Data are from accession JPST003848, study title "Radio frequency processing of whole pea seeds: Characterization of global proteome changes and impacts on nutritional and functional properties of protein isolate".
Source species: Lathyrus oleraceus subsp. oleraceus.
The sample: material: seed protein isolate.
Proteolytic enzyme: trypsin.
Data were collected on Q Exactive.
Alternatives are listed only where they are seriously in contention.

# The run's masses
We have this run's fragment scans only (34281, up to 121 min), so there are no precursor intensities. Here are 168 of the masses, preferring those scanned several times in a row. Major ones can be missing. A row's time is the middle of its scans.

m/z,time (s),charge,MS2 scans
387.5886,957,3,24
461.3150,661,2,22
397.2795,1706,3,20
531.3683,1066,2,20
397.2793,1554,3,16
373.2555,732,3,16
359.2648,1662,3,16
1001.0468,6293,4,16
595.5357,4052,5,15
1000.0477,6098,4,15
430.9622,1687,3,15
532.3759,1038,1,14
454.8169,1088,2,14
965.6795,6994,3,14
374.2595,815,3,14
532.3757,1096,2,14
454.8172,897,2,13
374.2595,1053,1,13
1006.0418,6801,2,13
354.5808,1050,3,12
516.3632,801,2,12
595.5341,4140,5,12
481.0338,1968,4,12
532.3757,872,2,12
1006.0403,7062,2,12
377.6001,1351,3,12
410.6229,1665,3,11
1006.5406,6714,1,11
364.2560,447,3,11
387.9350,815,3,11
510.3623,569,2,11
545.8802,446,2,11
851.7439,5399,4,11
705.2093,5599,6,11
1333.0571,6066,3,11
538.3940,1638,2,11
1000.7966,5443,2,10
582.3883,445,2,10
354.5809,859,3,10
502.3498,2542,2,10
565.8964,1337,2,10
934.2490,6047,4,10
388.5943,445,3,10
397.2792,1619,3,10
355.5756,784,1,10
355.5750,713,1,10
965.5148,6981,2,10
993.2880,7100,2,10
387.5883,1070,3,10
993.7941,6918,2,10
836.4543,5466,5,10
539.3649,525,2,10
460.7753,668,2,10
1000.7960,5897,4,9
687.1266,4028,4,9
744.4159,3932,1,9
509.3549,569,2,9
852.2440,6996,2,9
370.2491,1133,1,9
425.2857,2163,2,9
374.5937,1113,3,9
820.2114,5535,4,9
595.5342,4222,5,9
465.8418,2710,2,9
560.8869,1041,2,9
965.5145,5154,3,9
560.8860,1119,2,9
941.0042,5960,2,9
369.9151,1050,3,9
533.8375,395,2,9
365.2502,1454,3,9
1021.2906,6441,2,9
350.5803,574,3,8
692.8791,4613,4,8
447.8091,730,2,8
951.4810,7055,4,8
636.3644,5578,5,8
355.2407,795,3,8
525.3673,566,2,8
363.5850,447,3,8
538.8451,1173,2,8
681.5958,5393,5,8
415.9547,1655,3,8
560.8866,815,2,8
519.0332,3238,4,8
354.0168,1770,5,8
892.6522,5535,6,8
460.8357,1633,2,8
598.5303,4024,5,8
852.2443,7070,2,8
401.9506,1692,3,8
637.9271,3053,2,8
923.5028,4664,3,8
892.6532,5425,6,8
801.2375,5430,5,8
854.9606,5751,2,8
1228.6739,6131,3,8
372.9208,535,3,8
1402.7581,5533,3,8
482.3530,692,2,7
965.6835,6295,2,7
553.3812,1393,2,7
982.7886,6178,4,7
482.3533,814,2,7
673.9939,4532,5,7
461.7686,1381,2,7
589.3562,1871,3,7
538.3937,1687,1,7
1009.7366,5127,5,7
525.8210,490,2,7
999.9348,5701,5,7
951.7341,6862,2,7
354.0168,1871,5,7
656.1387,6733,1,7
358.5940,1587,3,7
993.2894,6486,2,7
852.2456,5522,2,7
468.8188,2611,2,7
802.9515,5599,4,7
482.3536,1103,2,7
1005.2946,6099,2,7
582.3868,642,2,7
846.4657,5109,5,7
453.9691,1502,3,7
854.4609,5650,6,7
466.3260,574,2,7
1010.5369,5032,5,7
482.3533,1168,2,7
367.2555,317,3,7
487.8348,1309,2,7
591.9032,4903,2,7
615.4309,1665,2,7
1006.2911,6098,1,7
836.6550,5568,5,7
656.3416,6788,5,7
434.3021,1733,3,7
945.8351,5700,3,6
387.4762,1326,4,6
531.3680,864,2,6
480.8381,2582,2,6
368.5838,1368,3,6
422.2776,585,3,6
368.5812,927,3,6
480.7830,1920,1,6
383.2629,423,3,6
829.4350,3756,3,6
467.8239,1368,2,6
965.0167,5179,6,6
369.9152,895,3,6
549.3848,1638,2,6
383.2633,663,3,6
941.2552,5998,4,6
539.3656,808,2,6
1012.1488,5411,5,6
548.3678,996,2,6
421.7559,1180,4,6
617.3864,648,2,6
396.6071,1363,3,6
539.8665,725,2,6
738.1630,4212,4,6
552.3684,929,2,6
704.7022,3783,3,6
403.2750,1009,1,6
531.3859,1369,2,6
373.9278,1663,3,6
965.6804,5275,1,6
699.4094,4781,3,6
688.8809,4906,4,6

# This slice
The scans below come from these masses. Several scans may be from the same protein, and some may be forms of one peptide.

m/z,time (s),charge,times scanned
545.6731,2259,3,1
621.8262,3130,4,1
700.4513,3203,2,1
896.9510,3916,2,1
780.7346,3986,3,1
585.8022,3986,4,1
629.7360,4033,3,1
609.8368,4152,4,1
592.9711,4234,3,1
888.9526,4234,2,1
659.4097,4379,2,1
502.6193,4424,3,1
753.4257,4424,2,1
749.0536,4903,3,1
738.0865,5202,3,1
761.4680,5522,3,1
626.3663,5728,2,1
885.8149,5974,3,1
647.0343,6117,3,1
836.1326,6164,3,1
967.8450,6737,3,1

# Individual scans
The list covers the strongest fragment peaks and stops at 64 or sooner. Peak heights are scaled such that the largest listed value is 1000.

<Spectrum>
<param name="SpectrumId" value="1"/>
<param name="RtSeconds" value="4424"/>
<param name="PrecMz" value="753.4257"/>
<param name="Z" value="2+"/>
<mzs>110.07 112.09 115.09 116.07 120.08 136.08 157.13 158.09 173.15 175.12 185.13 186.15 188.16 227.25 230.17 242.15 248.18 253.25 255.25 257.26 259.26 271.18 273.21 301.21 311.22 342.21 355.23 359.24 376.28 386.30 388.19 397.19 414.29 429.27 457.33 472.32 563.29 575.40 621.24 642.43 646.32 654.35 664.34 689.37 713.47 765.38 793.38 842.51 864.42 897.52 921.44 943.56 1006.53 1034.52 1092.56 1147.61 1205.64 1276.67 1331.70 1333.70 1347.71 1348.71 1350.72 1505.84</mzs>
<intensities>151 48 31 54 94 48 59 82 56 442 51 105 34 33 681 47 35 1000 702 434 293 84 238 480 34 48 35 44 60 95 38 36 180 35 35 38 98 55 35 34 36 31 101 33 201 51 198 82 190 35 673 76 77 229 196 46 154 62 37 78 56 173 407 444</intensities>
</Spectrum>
Peak assignments: y1 at 175.12; y3 at 359.24; y4 at 472.32; y6 at 642.43; y7 at 713.47; y8 at 842.51; y9 at 943.56; y10 at 1092.56; y11 at 1205.64; b1 at 301.21; b2 at 414.29; b3 at 563.29; b4 at 664.34; b5 at 793.38; b6 at 864.42; b7 at 921.44; b8 at 1034.52; b9 at 1147.61; y1-NH3 at 158.09; y2-NH3 at 271.18; y3-NH3 at 342.21; b4-H2O at 646.32; a1 at 273.21; a2 at 386.30; a5 at 765.38; a8 at 1006.53; parent at 1505.84; int(LA-CO) at 157.13; int(LA) at 185.13; int(AGL) at 242.15; int(AGLL) at 355.23; immonium R-NH3 at 112.09; cleaved tag at 230.17
Proposed peptides:
* [+229.1629]-AIC[+45.9877]TEAGLLALR, probability 0.90

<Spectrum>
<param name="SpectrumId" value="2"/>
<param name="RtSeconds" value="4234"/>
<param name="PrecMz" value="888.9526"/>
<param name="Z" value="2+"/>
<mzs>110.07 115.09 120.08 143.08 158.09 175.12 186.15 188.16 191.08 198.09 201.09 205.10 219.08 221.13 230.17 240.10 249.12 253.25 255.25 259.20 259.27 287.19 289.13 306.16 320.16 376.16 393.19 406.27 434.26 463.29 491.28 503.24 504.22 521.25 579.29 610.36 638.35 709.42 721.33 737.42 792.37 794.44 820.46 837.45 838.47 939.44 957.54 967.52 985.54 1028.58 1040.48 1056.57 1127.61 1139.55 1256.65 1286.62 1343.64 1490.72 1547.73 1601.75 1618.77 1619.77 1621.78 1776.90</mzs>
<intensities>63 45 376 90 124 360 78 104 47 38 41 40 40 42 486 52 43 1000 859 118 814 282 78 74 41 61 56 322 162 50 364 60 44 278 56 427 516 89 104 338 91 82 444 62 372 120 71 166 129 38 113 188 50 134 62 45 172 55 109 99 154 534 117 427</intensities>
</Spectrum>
Peak assignments: y1 at 175.12; y2 at 306.16; y3 at 393.19; y4 at 521.25; y6 at 721.33; y7 at 792.37; y8 at 939.44; y9 at 1040.48; y10 at 1139.55; y11 at 1286.62; y12 at 1343.64; y13 at 1490.72; b1 at 287.19; b2 at 434.26; b3 at 491.28; b4 at 638.35; b5 at 737.42; b6 at 838.47; b7 at 985.54; b8 at 1056.57; b9 at 1127.61; b10 at 1256.65; y1-NH3 at 158.09; y2-NH3 at 289.13; y3-NH3 at 376.16; y4-H2O at 503.24; y4-NH3 at 504.22; b6-H2O at 820.46; b7-H2O at 967.52; a1 at 259.20; a2 at 406.27; a3 at 463.29; a4 at 610.36; a5 at 709.42; a7 at 957.54; a8 at 1028.58; parent at 1776.90; int(AA-CO) at 115.09; int(AA) at 143.08; int(SM-CO) at 191.08; int(AE) at 201.09; int(FG) at 205.10; int(SM) at 219.08; int(TF-CO) at 221.13; int(TF) at 249.12; int(TFA) at 320.16; immonium F at 120.08; cleaved tag at 230.17
Proposed peptides:
* (tmt)-GFGFVTFAAEQSMR, probability 0.99

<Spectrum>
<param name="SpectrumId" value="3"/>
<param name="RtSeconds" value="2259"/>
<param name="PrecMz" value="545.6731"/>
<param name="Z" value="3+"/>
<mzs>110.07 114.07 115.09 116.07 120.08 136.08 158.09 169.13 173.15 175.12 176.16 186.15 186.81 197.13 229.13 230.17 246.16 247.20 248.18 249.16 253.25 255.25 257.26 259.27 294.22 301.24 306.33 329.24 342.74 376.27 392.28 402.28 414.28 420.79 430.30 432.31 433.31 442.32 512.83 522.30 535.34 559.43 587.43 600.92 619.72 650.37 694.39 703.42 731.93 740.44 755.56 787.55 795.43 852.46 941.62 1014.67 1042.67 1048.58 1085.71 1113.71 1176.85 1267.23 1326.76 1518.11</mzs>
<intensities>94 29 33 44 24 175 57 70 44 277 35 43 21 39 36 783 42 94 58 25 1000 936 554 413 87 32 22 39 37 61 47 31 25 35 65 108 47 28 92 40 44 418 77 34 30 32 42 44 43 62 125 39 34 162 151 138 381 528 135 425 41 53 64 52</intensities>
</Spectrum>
Peak assignments: y1 at 175.12; y2 at 246.16; y4 at 522.30; y6 at 694.39; y7 at 795.43; y8 at 852.46; y10 at 1048.58; b1 at 587.43; b1^2+ at 294.22; b2^2+ at 342.74; b3^2+ at 392.28; b4^2+ at 420.79; b5 at 941.62; b6 at 1042.67; b7 at 1113.71; y1-NH3 at 158.09; y2-NH3 at 229.13; b6-H2O^2+ at 512.83; a1 at 559.43; a3 at 755.56; a6 at 1014.67; a7 at 1085.71; immonium Y at 136.08; cleaved tag at 230.17
Proposed peptides:
* (tmt)-K(tmt)PVGTTAYLAR, probability 0.99

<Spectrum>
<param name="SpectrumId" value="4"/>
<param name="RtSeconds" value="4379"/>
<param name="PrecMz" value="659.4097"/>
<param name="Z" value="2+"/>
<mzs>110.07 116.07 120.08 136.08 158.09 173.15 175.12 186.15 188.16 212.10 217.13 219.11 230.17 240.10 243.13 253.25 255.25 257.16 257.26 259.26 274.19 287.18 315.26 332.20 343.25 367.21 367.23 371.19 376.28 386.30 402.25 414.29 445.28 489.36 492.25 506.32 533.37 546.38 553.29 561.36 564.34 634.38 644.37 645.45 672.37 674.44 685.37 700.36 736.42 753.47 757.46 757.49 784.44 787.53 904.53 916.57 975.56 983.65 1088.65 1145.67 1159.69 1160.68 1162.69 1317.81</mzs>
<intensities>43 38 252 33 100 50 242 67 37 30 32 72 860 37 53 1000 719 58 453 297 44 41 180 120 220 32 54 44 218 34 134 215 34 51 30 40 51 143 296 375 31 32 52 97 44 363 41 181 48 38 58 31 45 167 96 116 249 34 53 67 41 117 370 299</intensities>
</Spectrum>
Peak assignments: y1 at 175.12; y2 at 274.19; y3 at 402.25; y5 at 644.37; y6 at 757.46; y7 at 904.53; y8 at 975.56; b1 at 343.25; b2 at 414.29; b3 at 561.36; b4 at 674.44; b5 at 787.53; b6 at 916.57; y1-NH3 at 158.09; y2-NH3 at 257.16; a1 at 315.26; a2 at 386.30; a3 at 533.37; parent at 1317.81; int(AFI) at 332.20; int(LEQ) at 371.19; int(AFIL) at 445.28; immonium F at 120.08; cleaved tag at 230.17
Proposed peptides:
* (tmt)-IAFILEQVR, probability 0.99

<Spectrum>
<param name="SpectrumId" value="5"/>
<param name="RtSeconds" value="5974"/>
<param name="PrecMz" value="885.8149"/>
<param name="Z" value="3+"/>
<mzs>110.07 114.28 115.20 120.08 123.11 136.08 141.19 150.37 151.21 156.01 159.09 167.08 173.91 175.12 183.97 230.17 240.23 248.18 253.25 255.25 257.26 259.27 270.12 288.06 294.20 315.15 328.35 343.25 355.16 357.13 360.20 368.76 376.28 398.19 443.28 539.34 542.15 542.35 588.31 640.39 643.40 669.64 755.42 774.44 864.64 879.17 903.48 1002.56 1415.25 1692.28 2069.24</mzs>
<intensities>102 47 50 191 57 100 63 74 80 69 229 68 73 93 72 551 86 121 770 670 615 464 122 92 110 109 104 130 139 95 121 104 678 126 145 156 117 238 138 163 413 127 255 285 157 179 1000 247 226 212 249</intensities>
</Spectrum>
Peak assignments: y1 at 376.28; y2 at 539.34; y3 at 640.39; y4 at 755.42; b2 at 443.28; b3 at 542.35; b4 at 643.40; b5 at 774.44; b6 at 903.48; b7 at 1002.56; immonium Y at 136.08; immonium W at 159.09; cleaved tag at 230.17
Proposed peptides:
* (tmt)-NVVTMEVIQWTALWDTYK(tmt), probability 0.99

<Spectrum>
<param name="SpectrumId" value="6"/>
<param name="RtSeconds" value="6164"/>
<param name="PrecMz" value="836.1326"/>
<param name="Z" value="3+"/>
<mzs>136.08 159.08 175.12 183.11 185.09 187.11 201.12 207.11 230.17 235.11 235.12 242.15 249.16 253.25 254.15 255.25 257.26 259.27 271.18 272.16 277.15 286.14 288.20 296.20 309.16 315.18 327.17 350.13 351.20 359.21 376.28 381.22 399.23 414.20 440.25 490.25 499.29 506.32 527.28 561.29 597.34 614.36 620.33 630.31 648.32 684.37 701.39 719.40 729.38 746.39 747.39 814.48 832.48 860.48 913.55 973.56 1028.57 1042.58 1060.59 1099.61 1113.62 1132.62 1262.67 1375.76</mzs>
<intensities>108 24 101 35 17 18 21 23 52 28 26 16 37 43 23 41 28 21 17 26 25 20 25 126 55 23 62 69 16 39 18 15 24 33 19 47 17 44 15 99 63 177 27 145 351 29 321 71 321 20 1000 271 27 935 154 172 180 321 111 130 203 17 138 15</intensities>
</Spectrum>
Peak assignments: y1 at 175.12; y2 at 288.20; y5 at 614.36; y6 at 701.39; y7 at 814.48; y8 at 913.55; y9 at 1028.57; y10 at 1099.61; y11 at 1262.67; y12 at 1375.76; b1 at 359.21; b2 at 490.25; b3 at 561.29; b4 at 648.32; b5 at 747.39; b6 at 860.48; b7 at 973.56; b8 at 1060.59; y2-NH3 at 271.18; y3-NH3 at 399.23; y5-NH3 at 597.34; y6-NH3 at 684.37; b4-H2O at 630.31; b5-H2O at 729.38; b8-H2O at 1042.58; b9-H2O at 1113.62; a4 at 620.33; a5 at 719.40; a6 at 832.48; int(AS) at 159.08; int(LS-H2O) at 183.11; int(SP) at 185.09; int(SV) at 187.11; int(LS) at 201.12; int(YA-CO) at 207.11; int(YA) at 235.11; int(QI) at 242.15; int(LY-CO) at 249.16; int(LSA-H2O) at 254.15; int(LSA) at 272.16; int(LY) at 277.15; int(ADV) at 286.14; int(PTQ-H2O) at 309.16; int(PTQ) at 327.17; int(YAD) at 350.13; int(SPTQ) at 414.20; int(PTQI) at 440.25; immonium Y at 136.08; cleaved tag at 230.17
Proposed peptides:
* (tmt)-EMASVLLSALYADVISPTQIR, probability 0.99

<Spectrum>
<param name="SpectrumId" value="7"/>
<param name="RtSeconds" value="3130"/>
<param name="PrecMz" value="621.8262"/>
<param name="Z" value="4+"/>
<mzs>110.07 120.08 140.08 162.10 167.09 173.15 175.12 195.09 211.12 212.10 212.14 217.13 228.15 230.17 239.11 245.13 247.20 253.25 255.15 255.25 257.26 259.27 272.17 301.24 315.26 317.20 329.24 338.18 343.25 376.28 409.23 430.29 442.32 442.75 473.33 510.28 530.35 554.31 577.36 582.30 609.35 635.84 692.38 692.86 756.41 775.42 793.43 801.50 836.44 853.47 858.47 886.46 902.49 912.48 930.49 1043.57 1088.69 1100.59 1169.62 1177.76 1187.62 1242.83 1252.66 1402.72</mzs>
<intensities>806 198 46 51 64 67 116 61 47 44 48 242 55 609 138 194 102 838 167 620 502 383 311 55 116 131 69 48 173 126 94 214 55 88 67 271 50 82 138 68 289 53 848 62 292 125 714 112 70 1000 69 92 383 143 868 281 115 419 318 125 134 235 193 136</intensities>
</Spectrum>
Peak assignments: y1 at 175.12; y2 at 272.17; y3 at 409.23; y4 at 510.28; y5 at 609.35; y6 at 756.41; y7 at 853.47; y12^2+ at 692.86; b1 at 317.20; b2 at 430.29; b3 at 577.36; b4 at 692.38; b5 at 793.43; b6 at 930.49; b7 at 1043.57; b8 at 1100.59; b9 at 1187.62; b11 at 1402.72; y2-NH3 at 255.15; y7-NH3 at 836.44; b5-H2O at 775.42; b6-H2O at 912.48; b9-H2O at 1169.62; b10-H2O^2+ at 635.84; a6 at 902.49; int(TH-CO) at 211.12; int(PF-CO) at 217.13; int(TH) at 239.11; int(PF) at 245.13; int(VTH) at 338.18; int(PFVTH) at 582.30; immonium H at 110.07; immonium F at 120.08; cleaved tag at 230.17
Proposed peptides:
* (tmt)-SIFDTHLGSTNQTPFVTHPR, probability 0.99

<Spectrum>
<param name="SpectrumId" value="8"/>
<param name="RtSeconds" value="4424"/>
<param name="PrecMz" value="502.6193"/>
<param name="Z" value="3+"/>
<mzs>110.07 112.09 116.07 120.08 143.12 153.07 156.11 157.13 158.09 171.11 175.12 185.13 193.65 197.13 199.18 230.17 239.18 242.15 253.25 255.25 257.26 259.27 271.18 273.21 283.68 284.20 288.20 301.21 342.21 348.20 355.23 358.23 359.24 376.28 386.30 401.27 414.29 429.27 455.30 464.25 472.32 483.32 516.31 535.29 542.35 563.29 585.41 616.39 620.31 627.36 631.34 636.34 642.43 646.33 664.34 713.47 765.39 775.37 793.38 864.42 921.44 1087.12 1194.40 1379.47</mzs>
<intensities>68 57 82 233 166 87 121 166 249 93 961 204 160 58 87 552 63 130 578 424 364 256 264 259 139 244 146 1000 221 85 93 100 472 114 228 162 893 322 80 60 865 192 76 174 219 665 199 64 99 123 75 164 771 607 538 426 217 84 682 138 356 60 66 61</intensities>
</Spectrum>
The same neutral mass as scan 1, at another charge and at about the same time. Shared peaks include scan 1's b5, b6, b7, y1, y3, y4, y6 and y7.
Peak assignments: y1 at 175.12; y2 at 288.20; y3 at 359.24; y4 at 472.32; y5 at 585.41; y6 at 642.43; y7 at 713.47; b1 at 301.21; b2 at 414.29; b3 at 563.29; b4 at 664.34; b5 at 793.38; b6 at 864.42; b7 at 921.44; y1-NH3 at 158.09; y2-NH3 at 271.18; y3-NH3 at 342.21; y4-NH3 at 455.30; b4-H2O at 646.33; b5-H2O at 775.37; a1 at 273.21; a2 at 386.30; a3 at 535.29; a4 at 636.34; a5 at 765.39; int(GL-CO) at 143.12; int(LA-CO) at 157.13; int(GL) at 171.11; int(LA) at 185.13; int(AGL) at 242.15; int(GLL) at 284.20; int(AGLL) at 355.23; immonium R-NH3 at 112.09; cleaved tag at 230.17
Proposed peptides:
* [+229.1629]-AIC[+45.9877]TEAGLLALR, probability 0.90

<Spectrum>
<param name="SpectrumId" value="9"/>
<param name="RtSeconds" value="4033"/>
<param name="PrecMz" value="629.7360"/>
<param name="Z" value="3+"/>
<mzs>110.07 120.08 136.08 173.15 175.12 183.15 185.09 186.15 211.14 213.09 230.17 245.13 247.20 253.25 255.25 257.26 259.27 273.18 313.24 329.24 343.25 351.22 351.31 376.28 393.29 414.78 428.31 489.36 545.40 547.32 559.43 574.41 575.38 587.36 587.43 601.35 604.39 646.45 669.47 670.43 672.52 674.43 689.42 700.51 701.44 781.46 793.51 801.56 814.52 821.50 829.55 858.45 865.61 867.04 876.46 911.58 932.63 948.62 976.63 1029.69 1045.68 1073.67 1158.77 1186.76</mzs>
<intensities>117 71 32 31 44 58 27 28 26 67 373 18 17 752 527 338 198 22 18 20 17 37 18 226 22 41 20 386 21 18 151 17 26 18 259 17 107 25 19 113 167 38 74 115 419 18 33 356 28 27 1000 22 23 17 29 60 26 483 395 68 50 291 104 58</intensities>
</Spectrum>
Peak assignments: y1 at 376.28; y2 at 489.36; y3 at 604.39; y4 at 701.44; y4^2+ at 351.22; y5 at 814.52; y6 at 911.58; b1 at 587.43; b2 at 700.51; b3 at 829.55; b4 at 976.63; b5 at 1073.67; b6 at 1186.76; y3-NH3 at 587.36; a1 at 559.43; a2 at 672.52; a3 at 801.56; a4 at 948.62; a5 at 1045.68; a6 at 1158.77; int(PL-CO) at 183.15; int(PD-CO) at 185.09; int(PL) at 211.14; int(PD) at 213.09; int(FP) at 245.13; immonium F at 120.08; cleaved tag at 230.17
Proposed peptides:
* (tmt)-K(tmt)IEFPLPDIK(tmt), probability 0.99

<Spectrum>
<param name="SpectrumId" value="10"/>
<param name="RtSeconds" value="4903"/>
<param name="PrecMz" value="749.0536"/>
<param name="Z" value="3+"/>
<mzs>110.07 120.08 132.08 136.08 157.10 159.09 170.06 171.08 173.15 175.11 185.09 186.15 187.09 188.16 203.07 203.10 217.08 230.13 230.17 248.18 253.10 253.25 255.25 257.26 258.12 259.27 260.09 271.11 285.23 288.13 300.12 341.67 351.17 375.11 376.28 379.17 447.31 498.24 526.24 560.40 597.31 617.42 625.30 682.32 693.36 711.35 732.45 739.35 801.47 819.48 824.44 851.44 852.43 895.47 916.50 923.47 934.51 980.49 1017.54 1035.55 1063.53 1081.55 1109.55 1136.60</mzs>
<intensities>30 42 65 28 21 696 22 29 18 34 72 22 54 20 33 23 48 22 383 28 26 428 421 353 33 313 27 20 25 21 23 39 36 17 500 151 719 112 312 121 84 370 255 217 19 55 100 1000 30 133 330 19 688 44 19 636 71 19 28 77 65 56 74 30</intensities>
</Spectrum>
Peak assignments: y1 at 376.28; y2 at 447.31; y3 at 560.40; y4 at 617.42; y5 at 732.45; y6 at 819.48; y7 at 934.51; y8 at 1035.55; y9 at 1136.60; b1 at 379.17; b2 at 526.24; b3 at 625.30; b4 at 682.32; b5 at 739.35; b6 at 852.43; b7 at 923.47; b8 at 1109.55; y6-H2O at 801.47; y7-H2O at 916.50; y8-H2O at 1017.54; a1 at 351.17; a2 at 498.24; a3 at 597.31; a5 at 711.35; a6 at 824.44; a7 at 895.47; a8 at 1081.55; int(VG) at 157.10; int(TT-CO) at 175.11; int(TT-H2O) at 185.09; int(DS) at 203.07; int(TT) at 203.10; int(TD) at 217.08; int(AW-CO) at 230.13; int(AW) at 258.12; int(SDG) at 260.09; int(WT) at 288.13; int(DSDG) at 375.11; immonium F at 120.08; immonium W at 159.09; cleaved tag at 230.17
Proposed peptides:
* [+229.1629]-C[+45.9877]FVGGLAWTTDSDGLAK[+229.1629], probability 0.90

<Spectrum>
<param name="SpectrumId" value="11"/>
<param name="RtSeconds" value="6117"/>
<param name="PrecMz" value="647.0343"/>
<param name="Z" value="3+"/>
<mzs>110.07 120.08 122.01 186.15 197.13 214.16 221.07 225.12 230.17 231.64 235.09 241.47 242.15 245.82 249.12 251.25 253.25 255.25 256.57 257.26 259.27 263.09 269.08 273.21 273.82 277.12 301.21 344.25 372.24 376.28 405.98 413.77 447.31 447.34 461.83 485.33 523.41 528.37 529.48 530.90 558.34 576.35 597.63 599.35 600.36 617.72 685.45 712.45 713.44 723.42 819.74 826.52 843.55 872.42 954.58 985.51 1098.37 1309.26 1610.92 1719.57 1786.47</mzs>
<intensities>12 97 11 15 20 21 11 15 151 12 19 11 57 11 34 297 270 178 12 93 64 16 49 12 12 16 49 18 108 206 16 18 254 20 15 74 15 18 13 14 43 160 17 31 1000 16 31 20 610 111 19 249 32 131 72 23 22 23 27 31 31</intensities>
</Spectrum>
Peak assignments: y1 at 376.28; y2 at 447.31; y3 at 576.35; y4 at 723.42; y5 at 872.42; y6 at 985.51; b1 at 301.21; b2 at 372.24; b3 at 485.33; b4 at 600.36; b5 at 713.44; b6 at 826.52; b7 at 954.58; y3-H2O at 558.34; a1 at 273.21; a2 at 344.25; a5 at 685.45; int(LQ-CO) at 214.16; int(LC[+45.9877]-CO) at 235.09; int(LQ) at 242.15; int(FE-CO) at 249.12; int(LC[+45.9877]) at 263.09; int(FE) at 277.12; immonium F at 120.08; cleaved tag at 230.17
Proposed peptides:
* [+229.1629]-AAIDILQLC[+45.9877]FEAK[+229.1629], probability 0.90

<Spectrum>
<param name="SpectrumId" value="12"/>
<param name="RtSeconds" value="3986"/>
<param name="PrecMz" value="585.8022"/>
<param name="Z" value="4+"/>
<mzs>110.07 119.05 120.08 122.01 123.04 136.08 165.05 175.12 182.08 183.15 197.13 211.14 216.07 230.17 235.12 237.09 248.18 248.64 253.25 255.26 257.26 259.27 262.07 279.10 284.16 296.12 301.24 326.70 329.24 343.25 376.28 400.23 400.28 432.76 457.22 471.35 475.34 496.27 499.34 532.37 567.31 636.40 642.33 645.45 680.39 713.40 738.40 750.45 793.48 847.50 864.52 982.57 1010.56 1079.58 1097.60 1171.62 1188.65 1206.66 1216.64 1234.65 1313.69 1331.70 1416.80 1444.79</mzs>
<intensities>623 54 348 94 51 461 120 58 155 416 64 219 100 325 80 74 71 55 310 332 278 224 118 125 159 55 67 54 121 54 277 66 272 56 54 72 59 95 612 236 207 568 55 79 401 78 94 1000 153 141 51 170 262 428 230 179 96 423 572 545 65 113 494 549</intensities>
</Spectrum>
Peak assignments: y1 at 182.08; y2 at 296.12; b1 at 329.24; b2 at 400.28; b3 at 499.34; b4 at 636.40; b5 at 750.45; b6 at 847.50; b7 at 1010.56; b8 at 1097.60; b9 at 1234.65; b10 at 1331.70; b11 at 1444.79; y2-NH3 at 279.10; b8-H2O at 1079.58; b9-H2O at 1216.64; b10-H2O at 1313.69; a1 at 301.24; a3 at 471.35; a7 at 982.57; a9 at 1206.66; a11 at 1416.80; int(PL-CO) at 183.15; int(PL) at 211.14; int(HP) at 235.12; immonium H at 110.07; immonium Y at 136.08; cleaved tag at 230.17
Proposed peptides:
* [+229.1629]-VAVHNPYSHPLPIC[+45.9877]QINY, probability 0.90

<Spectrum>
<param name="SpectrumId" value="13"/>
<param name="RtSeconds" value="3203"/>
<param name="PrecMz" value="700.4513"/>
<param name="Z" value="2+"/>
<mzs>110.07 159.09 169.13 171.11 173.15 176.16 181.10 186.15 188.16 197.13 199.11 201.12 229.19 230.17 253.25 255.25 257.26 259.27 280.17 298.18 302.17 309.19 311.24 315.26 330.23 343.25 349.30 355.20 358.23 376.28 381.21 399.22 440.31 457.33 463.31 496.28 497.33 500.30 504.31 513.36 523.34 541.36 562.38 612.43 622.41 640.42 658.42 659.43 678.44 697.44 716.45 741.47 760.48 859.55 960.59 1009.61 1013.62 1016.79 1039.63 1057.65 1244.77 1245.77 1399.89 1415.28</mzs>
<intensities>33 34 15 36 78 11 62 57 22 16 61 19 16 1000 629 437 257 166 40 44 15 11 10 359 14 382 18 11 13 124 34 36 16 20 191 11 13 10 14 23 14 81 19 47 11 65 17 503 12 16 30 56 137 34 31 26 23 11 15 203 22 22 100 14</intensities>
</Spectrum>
Peak assignments: y1 at 376.28; y2 at 463.31; y3 at 562.38; y4 at 659.43; y5 at 760.48; y6 at 859.55; y7 at 960.59; y8 at 1057.65; b1 at 343.25; b2 at 440.31; b3 at 541.36; b4 at 640.42; b5 at 741.47; y8-H2O at 1039.63; b3-H2O at 523.34; b4-H2O at 622.41; a1 at 315.26; a3 at 513.36; a4 at 612.43; parent at 1399.89; int(PTV-H2O) at 280.17; int(PTV) at 298.18; int(TVT) at 302.17; int(PTVT) at 399.22; int(PTVTP) at 496.28; cleaved tag at 230.17
Proposed peptides:
* (tmt)-LPTVTPVSK(tmt), probability 0.99

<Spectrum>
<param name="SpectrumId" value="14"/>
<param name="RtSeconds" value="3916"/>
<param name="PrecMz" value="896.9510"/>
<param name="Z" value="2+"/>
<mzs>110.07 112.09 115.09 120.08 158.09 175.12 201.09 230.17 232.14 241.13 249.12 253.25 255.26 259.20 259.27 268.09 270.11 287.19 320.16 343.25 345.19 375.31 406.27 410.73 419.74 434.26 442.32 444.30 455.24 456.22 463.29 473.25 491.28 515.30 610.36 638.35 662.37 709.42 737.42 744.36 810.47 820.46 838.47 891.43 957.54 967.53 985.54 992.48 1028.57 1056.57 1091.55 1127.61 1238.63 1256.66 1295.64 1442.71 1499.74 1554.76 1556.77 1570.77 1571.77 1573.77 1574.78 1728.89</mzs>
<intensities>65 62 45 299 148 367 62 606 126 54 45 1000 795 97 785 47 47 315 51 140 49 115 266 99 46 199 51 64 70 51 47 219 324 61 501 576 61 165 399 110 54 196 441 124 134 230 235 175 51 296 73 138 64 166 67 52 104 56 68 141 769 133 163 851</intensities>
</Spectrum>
Against scan 2, the neutral mass is about 16.00 Da heavier. Shared peaks include scan 2's b4, b5, b6, b7, b8, b9, b10 and y1.
Peak assignments: y1 at 175.12; b1 at 287.19; b2 at 434.26; b3 at 491.28; b4 at 638.35; b5 at 737.42; b6 at 838.47; b7 at 985.54; b8 at 1056.57; b9 at 1127.61; b10 at 1256.66; y1-NH3 at 158.09; y3-CH4SO at 345.19; y4-CH4SO at 473.25; y7-CH4SO at 744.36; y8-CH4SO at 891.43; y9-CH4SO at 992.48; y10-CH4SO at 1091.55; y11-CH4SO at 1238.63; y12-CH4SO at 1295.64; y13-CH4SO at 1442.71; b6-H2O at 820.46; b7-H2O at 967.53; a1 at 259.20; a2 at 406.27; a3 at 463.29; a4 at 610.36; a5 at 709.42; a6 at 810.47; a7 at 957.54; a8 at 1028.57; int(TFA) at 320.16; immonium R-NH3 at 112.09; immonium F at 120.08; cleaved tag at 230.17
Proposed peptides:
* (tmt)-GFGFVTFAAEQSM(ox)R, probability 0.99

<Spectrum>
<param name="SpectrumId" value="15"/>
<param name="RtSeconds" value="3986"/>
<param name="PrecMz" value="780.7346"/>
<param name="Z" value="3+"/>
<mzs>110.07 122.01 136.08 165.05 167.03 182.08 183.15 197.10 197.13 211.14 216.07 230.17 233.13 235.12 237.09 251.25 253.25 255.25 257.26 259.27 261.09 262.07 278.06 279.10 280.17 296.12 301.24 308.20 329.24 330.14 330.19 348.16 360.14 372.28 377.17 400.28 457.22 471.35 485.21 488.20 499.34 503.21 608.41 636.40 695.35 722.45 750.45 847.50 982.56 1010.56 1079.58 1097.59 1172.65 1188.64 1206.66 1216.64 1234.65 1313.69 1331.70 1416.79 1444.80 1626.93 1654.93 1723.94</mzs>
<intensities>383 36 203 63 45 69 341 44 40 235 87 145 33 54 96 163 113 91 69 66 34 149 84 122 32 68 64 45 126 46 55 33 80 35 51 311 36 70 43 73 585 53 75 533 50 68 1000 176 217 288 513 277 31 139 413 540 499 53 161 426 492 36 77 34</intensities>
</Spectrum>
The same neutral mass as scan 12, in a different charge state and at about the same time. Shared peaks include scan 12's b6, b7, b8, b9, b10, b11, y1 and y2.
Peak assignments: y1 at 182.08; y2 at 296.12; b1 at 329.24; b2 at 400.28; b3 at 499.34; b4 at 636.40; b5 at 750.45; b6 at 847.50; b7 at 1010.56; b8 at 1097.59; b9 at 1234.65; b10 at 1331.70; b11 at 1444.80; b13 at 1654.93; y2-NH3 at 279.10; b8-H2O at 1079.58; b9-H2O at 1216.64; b10-H2O at 1313.69; a1 at 301.24; a2 at 372.28; a3 at 471.35; a4 at 608.41; a5 at 722.45; a7 at 982.56; a9 at 1206.66; a11 at 1416.79; a13 at 1626.93; int(PL-CO) at 183.15; int(PL) at 211.14; int(HP) at 235.12; int(C[+45.9877]Q) at 278.06; int(PLP) at 308.20; int(PYS-H2O) at 330.14; int(PYS) at 348.16; int(PIC[+45.9877]) at 360.14; int(PYSH) at 485.21; int(PIC[+45.9877]Q) at 488.20; int(PYSHPL) at 695.35; immonium H at 110.07; immonium Y at 136.08; cleaved tag at 230.17
Proposed peptides:
* [+229.1629]-VAVHNPYSHPLPIC[+45.9877]QINY, probability 0.90

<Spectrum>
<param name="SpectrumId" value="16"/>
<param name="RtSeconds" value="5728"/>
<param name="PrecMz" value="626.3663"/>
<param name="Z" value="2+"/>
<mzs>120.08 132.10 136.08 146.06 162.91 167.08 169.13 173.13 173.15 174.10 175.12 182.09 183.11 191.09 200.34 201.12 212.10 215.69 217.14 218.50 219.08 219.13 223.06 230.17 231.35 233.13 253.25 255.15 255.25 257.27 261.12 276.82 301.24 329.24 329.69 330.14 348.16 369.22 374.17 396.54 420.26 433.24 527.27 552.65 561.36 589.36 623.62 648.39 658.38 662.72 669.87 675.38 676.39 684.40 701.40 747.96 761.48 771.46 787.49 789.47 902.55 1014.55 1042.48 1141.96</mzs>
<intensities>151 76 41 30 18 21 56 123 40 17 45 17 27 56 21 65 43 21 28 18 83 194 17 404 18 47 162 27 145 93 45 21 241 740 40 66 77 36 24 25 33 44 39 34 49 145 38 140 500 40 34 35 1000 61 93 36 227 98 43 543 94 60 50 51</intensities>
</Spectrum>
Peak assignments: y1 at 132.10; y2 at 219.13; b1 at 329.24; b3 at 589.36; b4 at 676.39; b5 at 789.47; b6 at 902.55; y2-H2O at 201.12; b4-H2O at 658.38; b5-H2O at 771.46; a1 at 301.24; a3 at 561.36; a4 at 648.39; a5 at 761.48; int(MS-CO) at 191.09; int(MS) at 219.08; int(PY-CO) at 233.13; int(PY) at 261.12; int(PYS-H2O) at 330.14; int(PYS) at 348.16; immonium Y at 136.08; cleaved tag at 230.17
Proposed peptides:
* (tmt)-VPYSILMSL, probability 0.99

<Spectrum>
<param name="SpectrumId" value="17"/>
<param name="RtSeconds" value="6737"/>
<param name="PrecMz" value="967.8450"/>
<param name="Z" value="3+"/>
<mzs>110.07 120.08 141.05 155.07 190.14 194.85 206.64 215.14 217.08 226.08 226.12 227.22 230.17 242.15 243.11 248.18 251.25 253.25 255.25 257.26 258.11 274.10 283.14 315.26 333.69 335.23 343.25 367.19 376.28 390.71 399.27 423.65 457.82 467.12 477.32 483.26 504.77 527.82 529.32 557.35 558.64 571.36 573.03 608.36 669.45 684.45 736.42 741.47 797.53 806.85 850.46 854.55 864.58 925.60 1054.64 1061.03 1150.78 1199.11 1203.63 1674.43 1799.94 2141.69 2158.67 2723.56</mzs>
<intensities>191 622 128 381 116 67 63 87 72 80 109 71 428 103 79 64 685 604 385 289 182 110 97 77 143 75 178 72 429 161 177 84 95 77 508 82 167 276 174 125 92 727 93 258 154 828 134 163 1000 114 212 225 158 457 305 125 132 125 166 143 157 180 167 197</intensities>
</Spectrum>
Peak assignments: y1 at 376.28; y2 at 477.32; y3 at 608.36; y4 at 736.42; y5 at 850.46; b1 at 343.25; b3 at 571.36; b4 at 684.45; b5 at 797.53; b6 at 925.60; b7 at 1054.64; b8 at 1203.63; a1 at 315.26; int(IT) at 215.14; int(SE) at 217.08; int(LQ) at 242.15; int(NQ) at 243.11; int(QE) at 258.11; int(SEG) at 274.10; immonium F at 120.08; cleaved tag at 230.17
Proposed peptides:
* [+229.1629]-LLDLLQEC[+45.9877]FSEGLITTNQMTK[+229.1629], probability 0.90

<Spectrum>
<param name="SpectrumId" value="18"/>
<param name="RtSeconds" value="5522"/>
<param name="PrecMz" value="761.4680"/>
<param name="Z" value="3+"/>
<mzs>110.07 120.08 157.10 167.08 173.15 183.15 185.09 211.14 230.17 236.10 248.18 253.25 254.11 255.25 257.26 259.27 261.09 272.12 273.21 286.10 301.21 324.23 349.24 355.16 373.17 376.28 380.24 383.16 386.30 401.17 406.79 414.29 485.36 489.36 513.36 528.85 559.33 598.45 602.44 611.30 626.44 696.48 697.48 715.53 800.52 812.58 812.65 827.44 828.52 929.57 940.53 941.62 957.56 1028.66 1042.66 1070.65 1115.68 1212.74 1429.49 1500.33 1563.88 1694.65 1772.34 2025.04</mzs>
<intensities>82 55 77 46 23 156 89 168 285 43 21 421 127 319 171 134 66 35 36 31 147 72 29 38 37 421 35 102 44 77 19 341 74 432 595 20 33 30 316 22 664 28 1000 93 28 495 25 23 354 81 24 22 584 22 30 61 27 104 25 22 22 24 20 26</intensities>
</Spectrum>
Peak assignments: y1 at 376.28; y2 at 489.36; y3 at 602.44; y4 at 715.53; y5 at 812.58; y5^2+ at 406.79; y6 at 941.62; y7 at 1028.66; y8 at 1115.68; y9 at 1212.74; b1 at 301.21; b2 at 414.29; b3 at 513.36; b4 at 626.44; b5 at 697.48; b6 at 828.52; b7 at 957.56; b8 at 1070.65; a1 at 273.21; a2 at 386.30; a3 at 485.36; a4 at 598.45; a6 at 800.52; a7 at 929.57; a8 at 1042.66; int(PS-CO) at 157.10; int(PS-H2O) at 167.08; int(IP-CO) at 183.15; int(PS) at 185.09; int(IP) at 211.14; int(PSS-H2O) at 254.11; int(ME) at 261.09; int(PSS) at 272.12; int(PLL) at 324.23; int(PSSE) at 401.17; int(PSSEPL) at 611.30; cleaved tag at 230.17
Proposed peptides:
* (tmt)-ALVLAMEIPSSEPLLLK(tmt), probability 0.99

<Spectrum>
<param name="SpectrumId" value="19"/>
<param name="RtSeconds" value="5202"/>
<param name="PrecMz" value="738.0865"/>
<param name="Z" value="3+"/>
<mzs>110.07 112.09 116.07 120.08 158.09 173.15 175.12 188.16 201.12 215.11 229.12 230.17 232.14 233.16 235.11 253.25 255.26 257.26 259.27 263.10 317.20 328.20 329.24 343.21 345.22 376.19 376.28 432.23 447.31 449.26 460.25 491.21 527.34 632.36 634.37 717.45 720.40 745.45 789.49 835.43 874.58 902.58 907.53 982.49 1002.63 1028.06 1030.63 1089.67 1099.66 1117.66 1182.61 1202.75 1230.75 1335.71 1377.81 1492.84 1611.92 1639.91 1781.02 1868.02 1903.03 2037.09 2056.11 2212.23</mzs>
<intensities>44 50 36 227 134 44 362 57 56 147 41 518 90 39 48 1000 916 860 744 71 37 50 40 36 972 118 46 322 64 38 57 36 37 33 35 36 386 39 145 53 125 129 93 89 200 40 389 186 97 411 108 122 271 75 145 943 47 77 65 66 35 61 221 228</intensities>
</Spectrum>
Peak assignments: y1 at 175.12; y2 at 232.14; y3 at 345.22; y4 at 460.25; y6 at 720.40; y7 at 835.43; y8 at 982.49; y10 at 1182.61; y13 at 1781.02; b1 at 317.20; b2 at 432.23; b3 at 789.49; b4 at 902.58; b5 at 1030.63; b6 at 1117.66; b7 at 1230.75; b8 at 1377.81; b9 at 1492.84; b10 at 1639.91; b12 at 1868.02; y1-NH3 at 158.09; y2-NH3 at 215.11; y3-NH3 at 328.20; b6-H2O at 1099.66; a4 at 874.58; a5 at 1002.63; a6 at 1089.67; a7 at 1202.75; a10 at 1611.92; parent at 2212.23; int(SL) at 201.12; int(ID) at 229.12; int(FD-CO) at 235.11; int(FD) at 263.10; int(LFD) at 376.19; int(DFID) at 491.21; immonium R-NH3 at 112.09; immonium F at 120.08; cleaved tag at 230.17
Proposed peptides:
* (tmt)-SDK(tmt)LQSLFDFIDIGR, probability 0.99

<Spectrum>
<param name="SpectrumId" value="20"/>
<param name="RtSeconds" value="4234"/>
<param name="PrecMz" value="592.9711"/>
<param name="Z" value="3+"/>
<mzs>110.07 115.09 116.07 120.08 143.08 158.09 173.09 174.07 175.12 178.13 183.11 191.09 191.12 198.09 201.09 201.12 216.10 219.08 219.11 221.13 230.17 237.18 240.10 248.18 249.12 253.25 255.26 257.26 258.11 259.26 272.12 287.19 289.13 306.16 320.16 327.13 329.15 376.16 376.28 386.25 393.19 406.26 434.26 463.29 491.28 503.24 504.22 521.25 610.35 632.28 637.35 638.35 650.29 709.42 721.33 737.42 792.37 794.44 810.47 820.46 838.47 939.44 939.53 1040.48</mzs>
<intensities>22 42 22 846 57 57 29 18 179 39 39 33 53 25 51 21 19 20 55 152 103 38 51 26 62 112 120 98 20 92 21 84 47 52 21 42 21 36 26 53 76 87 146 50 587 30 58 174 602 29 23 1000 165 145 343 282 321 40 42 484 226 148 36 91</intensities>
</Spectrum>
Same neutral mass as scan 2, in a different charge state and at about the same time. Recurring here: that scan's y1, y2, y3, y4, y6, y7, y8 and y9.
Peak assignments: y1 at 175.12; y2 at 306.16; y3 at 393.19; y4 at 521.25; y5 at 650.29; y6 at 721.33; y7 at 792.37; y8 at 939.44; y9 at 1040.48; b1 at 287.19; b2 at 434.26; b3 at 491.28; b4 at 638.35; b5 at 737.42; b6 at 838.47; y1-NH3 at 158.09; y2-NH3 at 289.13; y3-NH3 at 376.16; y4-H2O at 503.24; y4-NH3 at 504.22; y5-H2O at 632.28; b6-H2O at 820.46; a2 at 406.26; a3 at 463.29; a4 at 610.35; a5 at 709.42; a6 at 810.47; int(AA-CO) at 115.09; int(AA) at 143.08; int(AE-CO) at 173.09; int(VT-H2O) at 183.11; int(SM-CO) at 191.09; int(FA-CO) at 191.12; int(QS-H2O) at 198.09; int(AE) at 201.09; int(VT) at 201.12; int(QS) at 216.10; int(SM) at 219.08; int(FA) at 219.11; int(TF-CO) at 221.13; int(EQ-H2O) at 240.10; int(TF) at 249.12; int(EQ) at 258.11; int(AAE) at 272.12; int(TFA) at 320.16; int(AEQ) at 329.15; immonium F at 120.08; cleaved tag at 230.17
Proposed peptides:
* (tmt)-GFGFVTFAAEQSMR, probability 0.99

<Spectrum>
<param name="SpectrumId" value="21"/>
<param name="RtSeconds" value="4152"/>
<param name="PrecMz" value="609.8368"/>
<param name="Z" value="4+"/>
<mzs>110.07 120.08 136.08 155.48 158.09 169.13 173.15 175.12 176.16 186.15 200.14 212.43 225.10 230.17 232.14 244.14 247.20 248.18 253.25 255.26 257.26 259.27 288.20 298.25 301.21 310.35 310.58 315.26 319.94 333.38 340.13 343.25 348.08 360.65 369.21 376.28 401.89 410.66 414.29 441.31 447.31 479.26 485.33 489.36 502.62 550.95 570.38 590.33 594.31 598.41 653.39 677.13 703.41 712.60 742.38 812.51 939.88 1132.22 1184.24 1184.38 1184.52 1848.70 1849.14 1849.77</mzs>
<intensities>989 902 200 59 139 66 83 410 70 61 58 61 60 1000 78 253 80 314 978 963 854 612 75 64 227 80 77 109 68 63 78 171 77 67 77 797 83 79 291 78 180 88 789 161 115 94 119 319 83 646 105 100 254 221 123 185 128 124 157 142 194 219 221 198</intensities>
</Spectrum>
Peak assignments: y1 at 175.12; y2 at 232.14; y6 at 590.33; y7 at 703.41; b1 at 301.21; b2 at 414.29; b3 at 485.33; b4 at 598.41; b6 at 812.51; y1-NH3 at 158.09; int(HSD) at 340.13; int(DHLL) at 479.26; immonium H at 110.07; immonium F at 120.08; cleaved tag at 230.17
Proposed peptides:
* (tmt)-AIALVDAFNHSDHLLGSTLGR, probability 0.99

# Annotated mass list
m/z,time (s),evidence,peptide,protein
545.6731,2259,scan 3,(tmt)-K(tmt)PVGTTAYLAR,Acyl-coenzyme A oxidase (A0A9D5BAB3)
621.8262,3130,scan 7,(tmt)-SIFDTHLGSTNQTPFVTHPR,UBX domain-containing protein (A0A9D5AS47)
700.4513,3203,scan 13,(tmt)-LPTVTPVSK(tmt),26S proteasome regulatory subunit 4 A (A0A9D4W3D9)
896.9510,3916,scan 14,(tmt)-GFGFVTFAAEQSM(ox)R,RRM domain-containing protein (A0A9D4VTL5)
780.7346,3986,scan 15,[+229.1629]-VAVHNPYSHPLPIC[+45.9877]QINY,Water stress and hypersensitive response domain-containing protein (A0A9D5AWM0)
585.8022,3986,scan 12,[+229.1629]-VAVHNPYSHPLPIC[+45.9877]QINY,Water stress and hypersensitive response domain-containing protein (A0A9D5AWM0)
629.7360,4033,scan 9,(tmt)-K(tmt)IEFPLPDIK(tmt),26S proteasome regulatory subunit 4 A (A0A9D4W3D9)
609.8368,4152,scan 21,(tmt)-AIALVDAFNHSDHLLGSTLGR,Acyl-coenzyme A oxidase (A0A9D5BAB3)
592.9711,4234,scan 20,(tmt)-GFGFVTFAAEQSMR,RRM domain-containing protein (A0A9D4VTL5)
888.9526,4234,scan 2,(tmt)-GFGFVTFAAEQSMR,RRM domain-containing protein (A0A9D4VTL5)
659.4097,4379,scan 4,(tmt)-IAFILEQVR,"26S proteasome non-ATPase regulatory subunit 12 A, variant 2 (A0A9D4ZVW5)"
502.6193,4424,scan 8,[+229.1629]-AIC[+45.9877]TEAGLLALR,26S proteasome regulatory subunit 4 A (A0A9D4W3D9)
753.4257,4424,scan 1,[+229.1629]-AIC[+45.9877]TEAGLLALR,26S proteasome regulatory subunit 4 A (A0A9D4W3D9)
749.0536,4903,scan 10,[+229.1629]-C[+45.9877]FVGGLAWTTDSDGLAK[+229.1629],RRM domain-containing protein (A0A9D4VTL5)
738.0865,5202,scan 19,(tmt)-SDK(tmt)LQSLFDFIDIGR,UBX domain-containing protein (A0A9D5AS47)
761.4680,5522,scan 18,(tmt)-ALVLAMEIPSSEPLLLK(tmt),Peptide chain release factor 1 (A0A9D5AQ11)
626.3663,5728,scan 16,(tmt)-VPYSILMSL,Water stress and hypersensitive response domain-containing protein (A0A9D5AWM0)
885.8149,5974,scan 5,(tmt)-NVVTMEVIQWTALWDTYK(tmt),"26S proteasome non-ATPase regulatory subunit 12 A, variant 2 (A0A9D4ZVW5)"
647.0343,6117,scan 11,[+229.1629]-AAIDILQLC[+45.9877]FEAK[+229.1629],"26S proteasome non-ATPase regulatory subunit 12 A, variant 2 (A0A9D4ZVW5)"
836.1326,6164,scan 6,(tmt)-EMASVLLSALYADVISPTQIR,Peptide chain release factor 1 (A0A9D5AQ11)
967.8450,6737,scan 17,[+229.1629]-LLDLLQEC[+45.9877]FSEGLITTNQMTK[+229.1629],Peptide chain release factor 1 (A0A9D5AQ11)

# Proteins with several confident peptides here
- Scans 1, 8, 9 and 13: 3 peptides of 26S proteasome regulatory subunit 4 A (KIW84_061794, A0A9D4W3D9). These scans cover residues 55-63, 356-365 and 403-414 of its 446 residues.
- Scans 2, 10, 14 and 20: 2 peptides of RRM domain-containing protein (KIW84_074271, A0A9D4VTL5). These scans cover residues 30-46 and 70-83 of its 221 residues.
- Scans 3 and 21: 2 peptides of Acyl-coenzyme A oxidase (KIW84_025163, A0A9D5BAB3). These scans cover residues 450-460 and 600-620 of its 664 residues.
- Scans 4, 5 and 11: 3 peptides of 26S proteasome non-ATPase regulatory subunit 12 A, variant 2 (KIW84_071340, A0A9D4ZVW5). These scans cover residues 33-45, 150-158 and 298-315 of its 441 residues.
- Scans 6, 17 and 18: 3 peptides of Peptide chain release factor 1 (KIW84_041984, A0A9D5AQ11). These scans cover residues 178-198, 329-345 and 638-658 of its 705 residues.
- Scans 7 and 19: 2 peptides of UBX domain-containing protein (KIW84_042067, A0A9D5AS47). These scans cover residues 99-118 and 526-540 of its 584 residues.
- Scans 12, 15 and 16: 2 peptides of Water stress and hypersensitive response domain-containing protein (KIW84_045346, A0A9D5AWM0). These scans cover residues 45-62 and 96-104 of its 148 residues.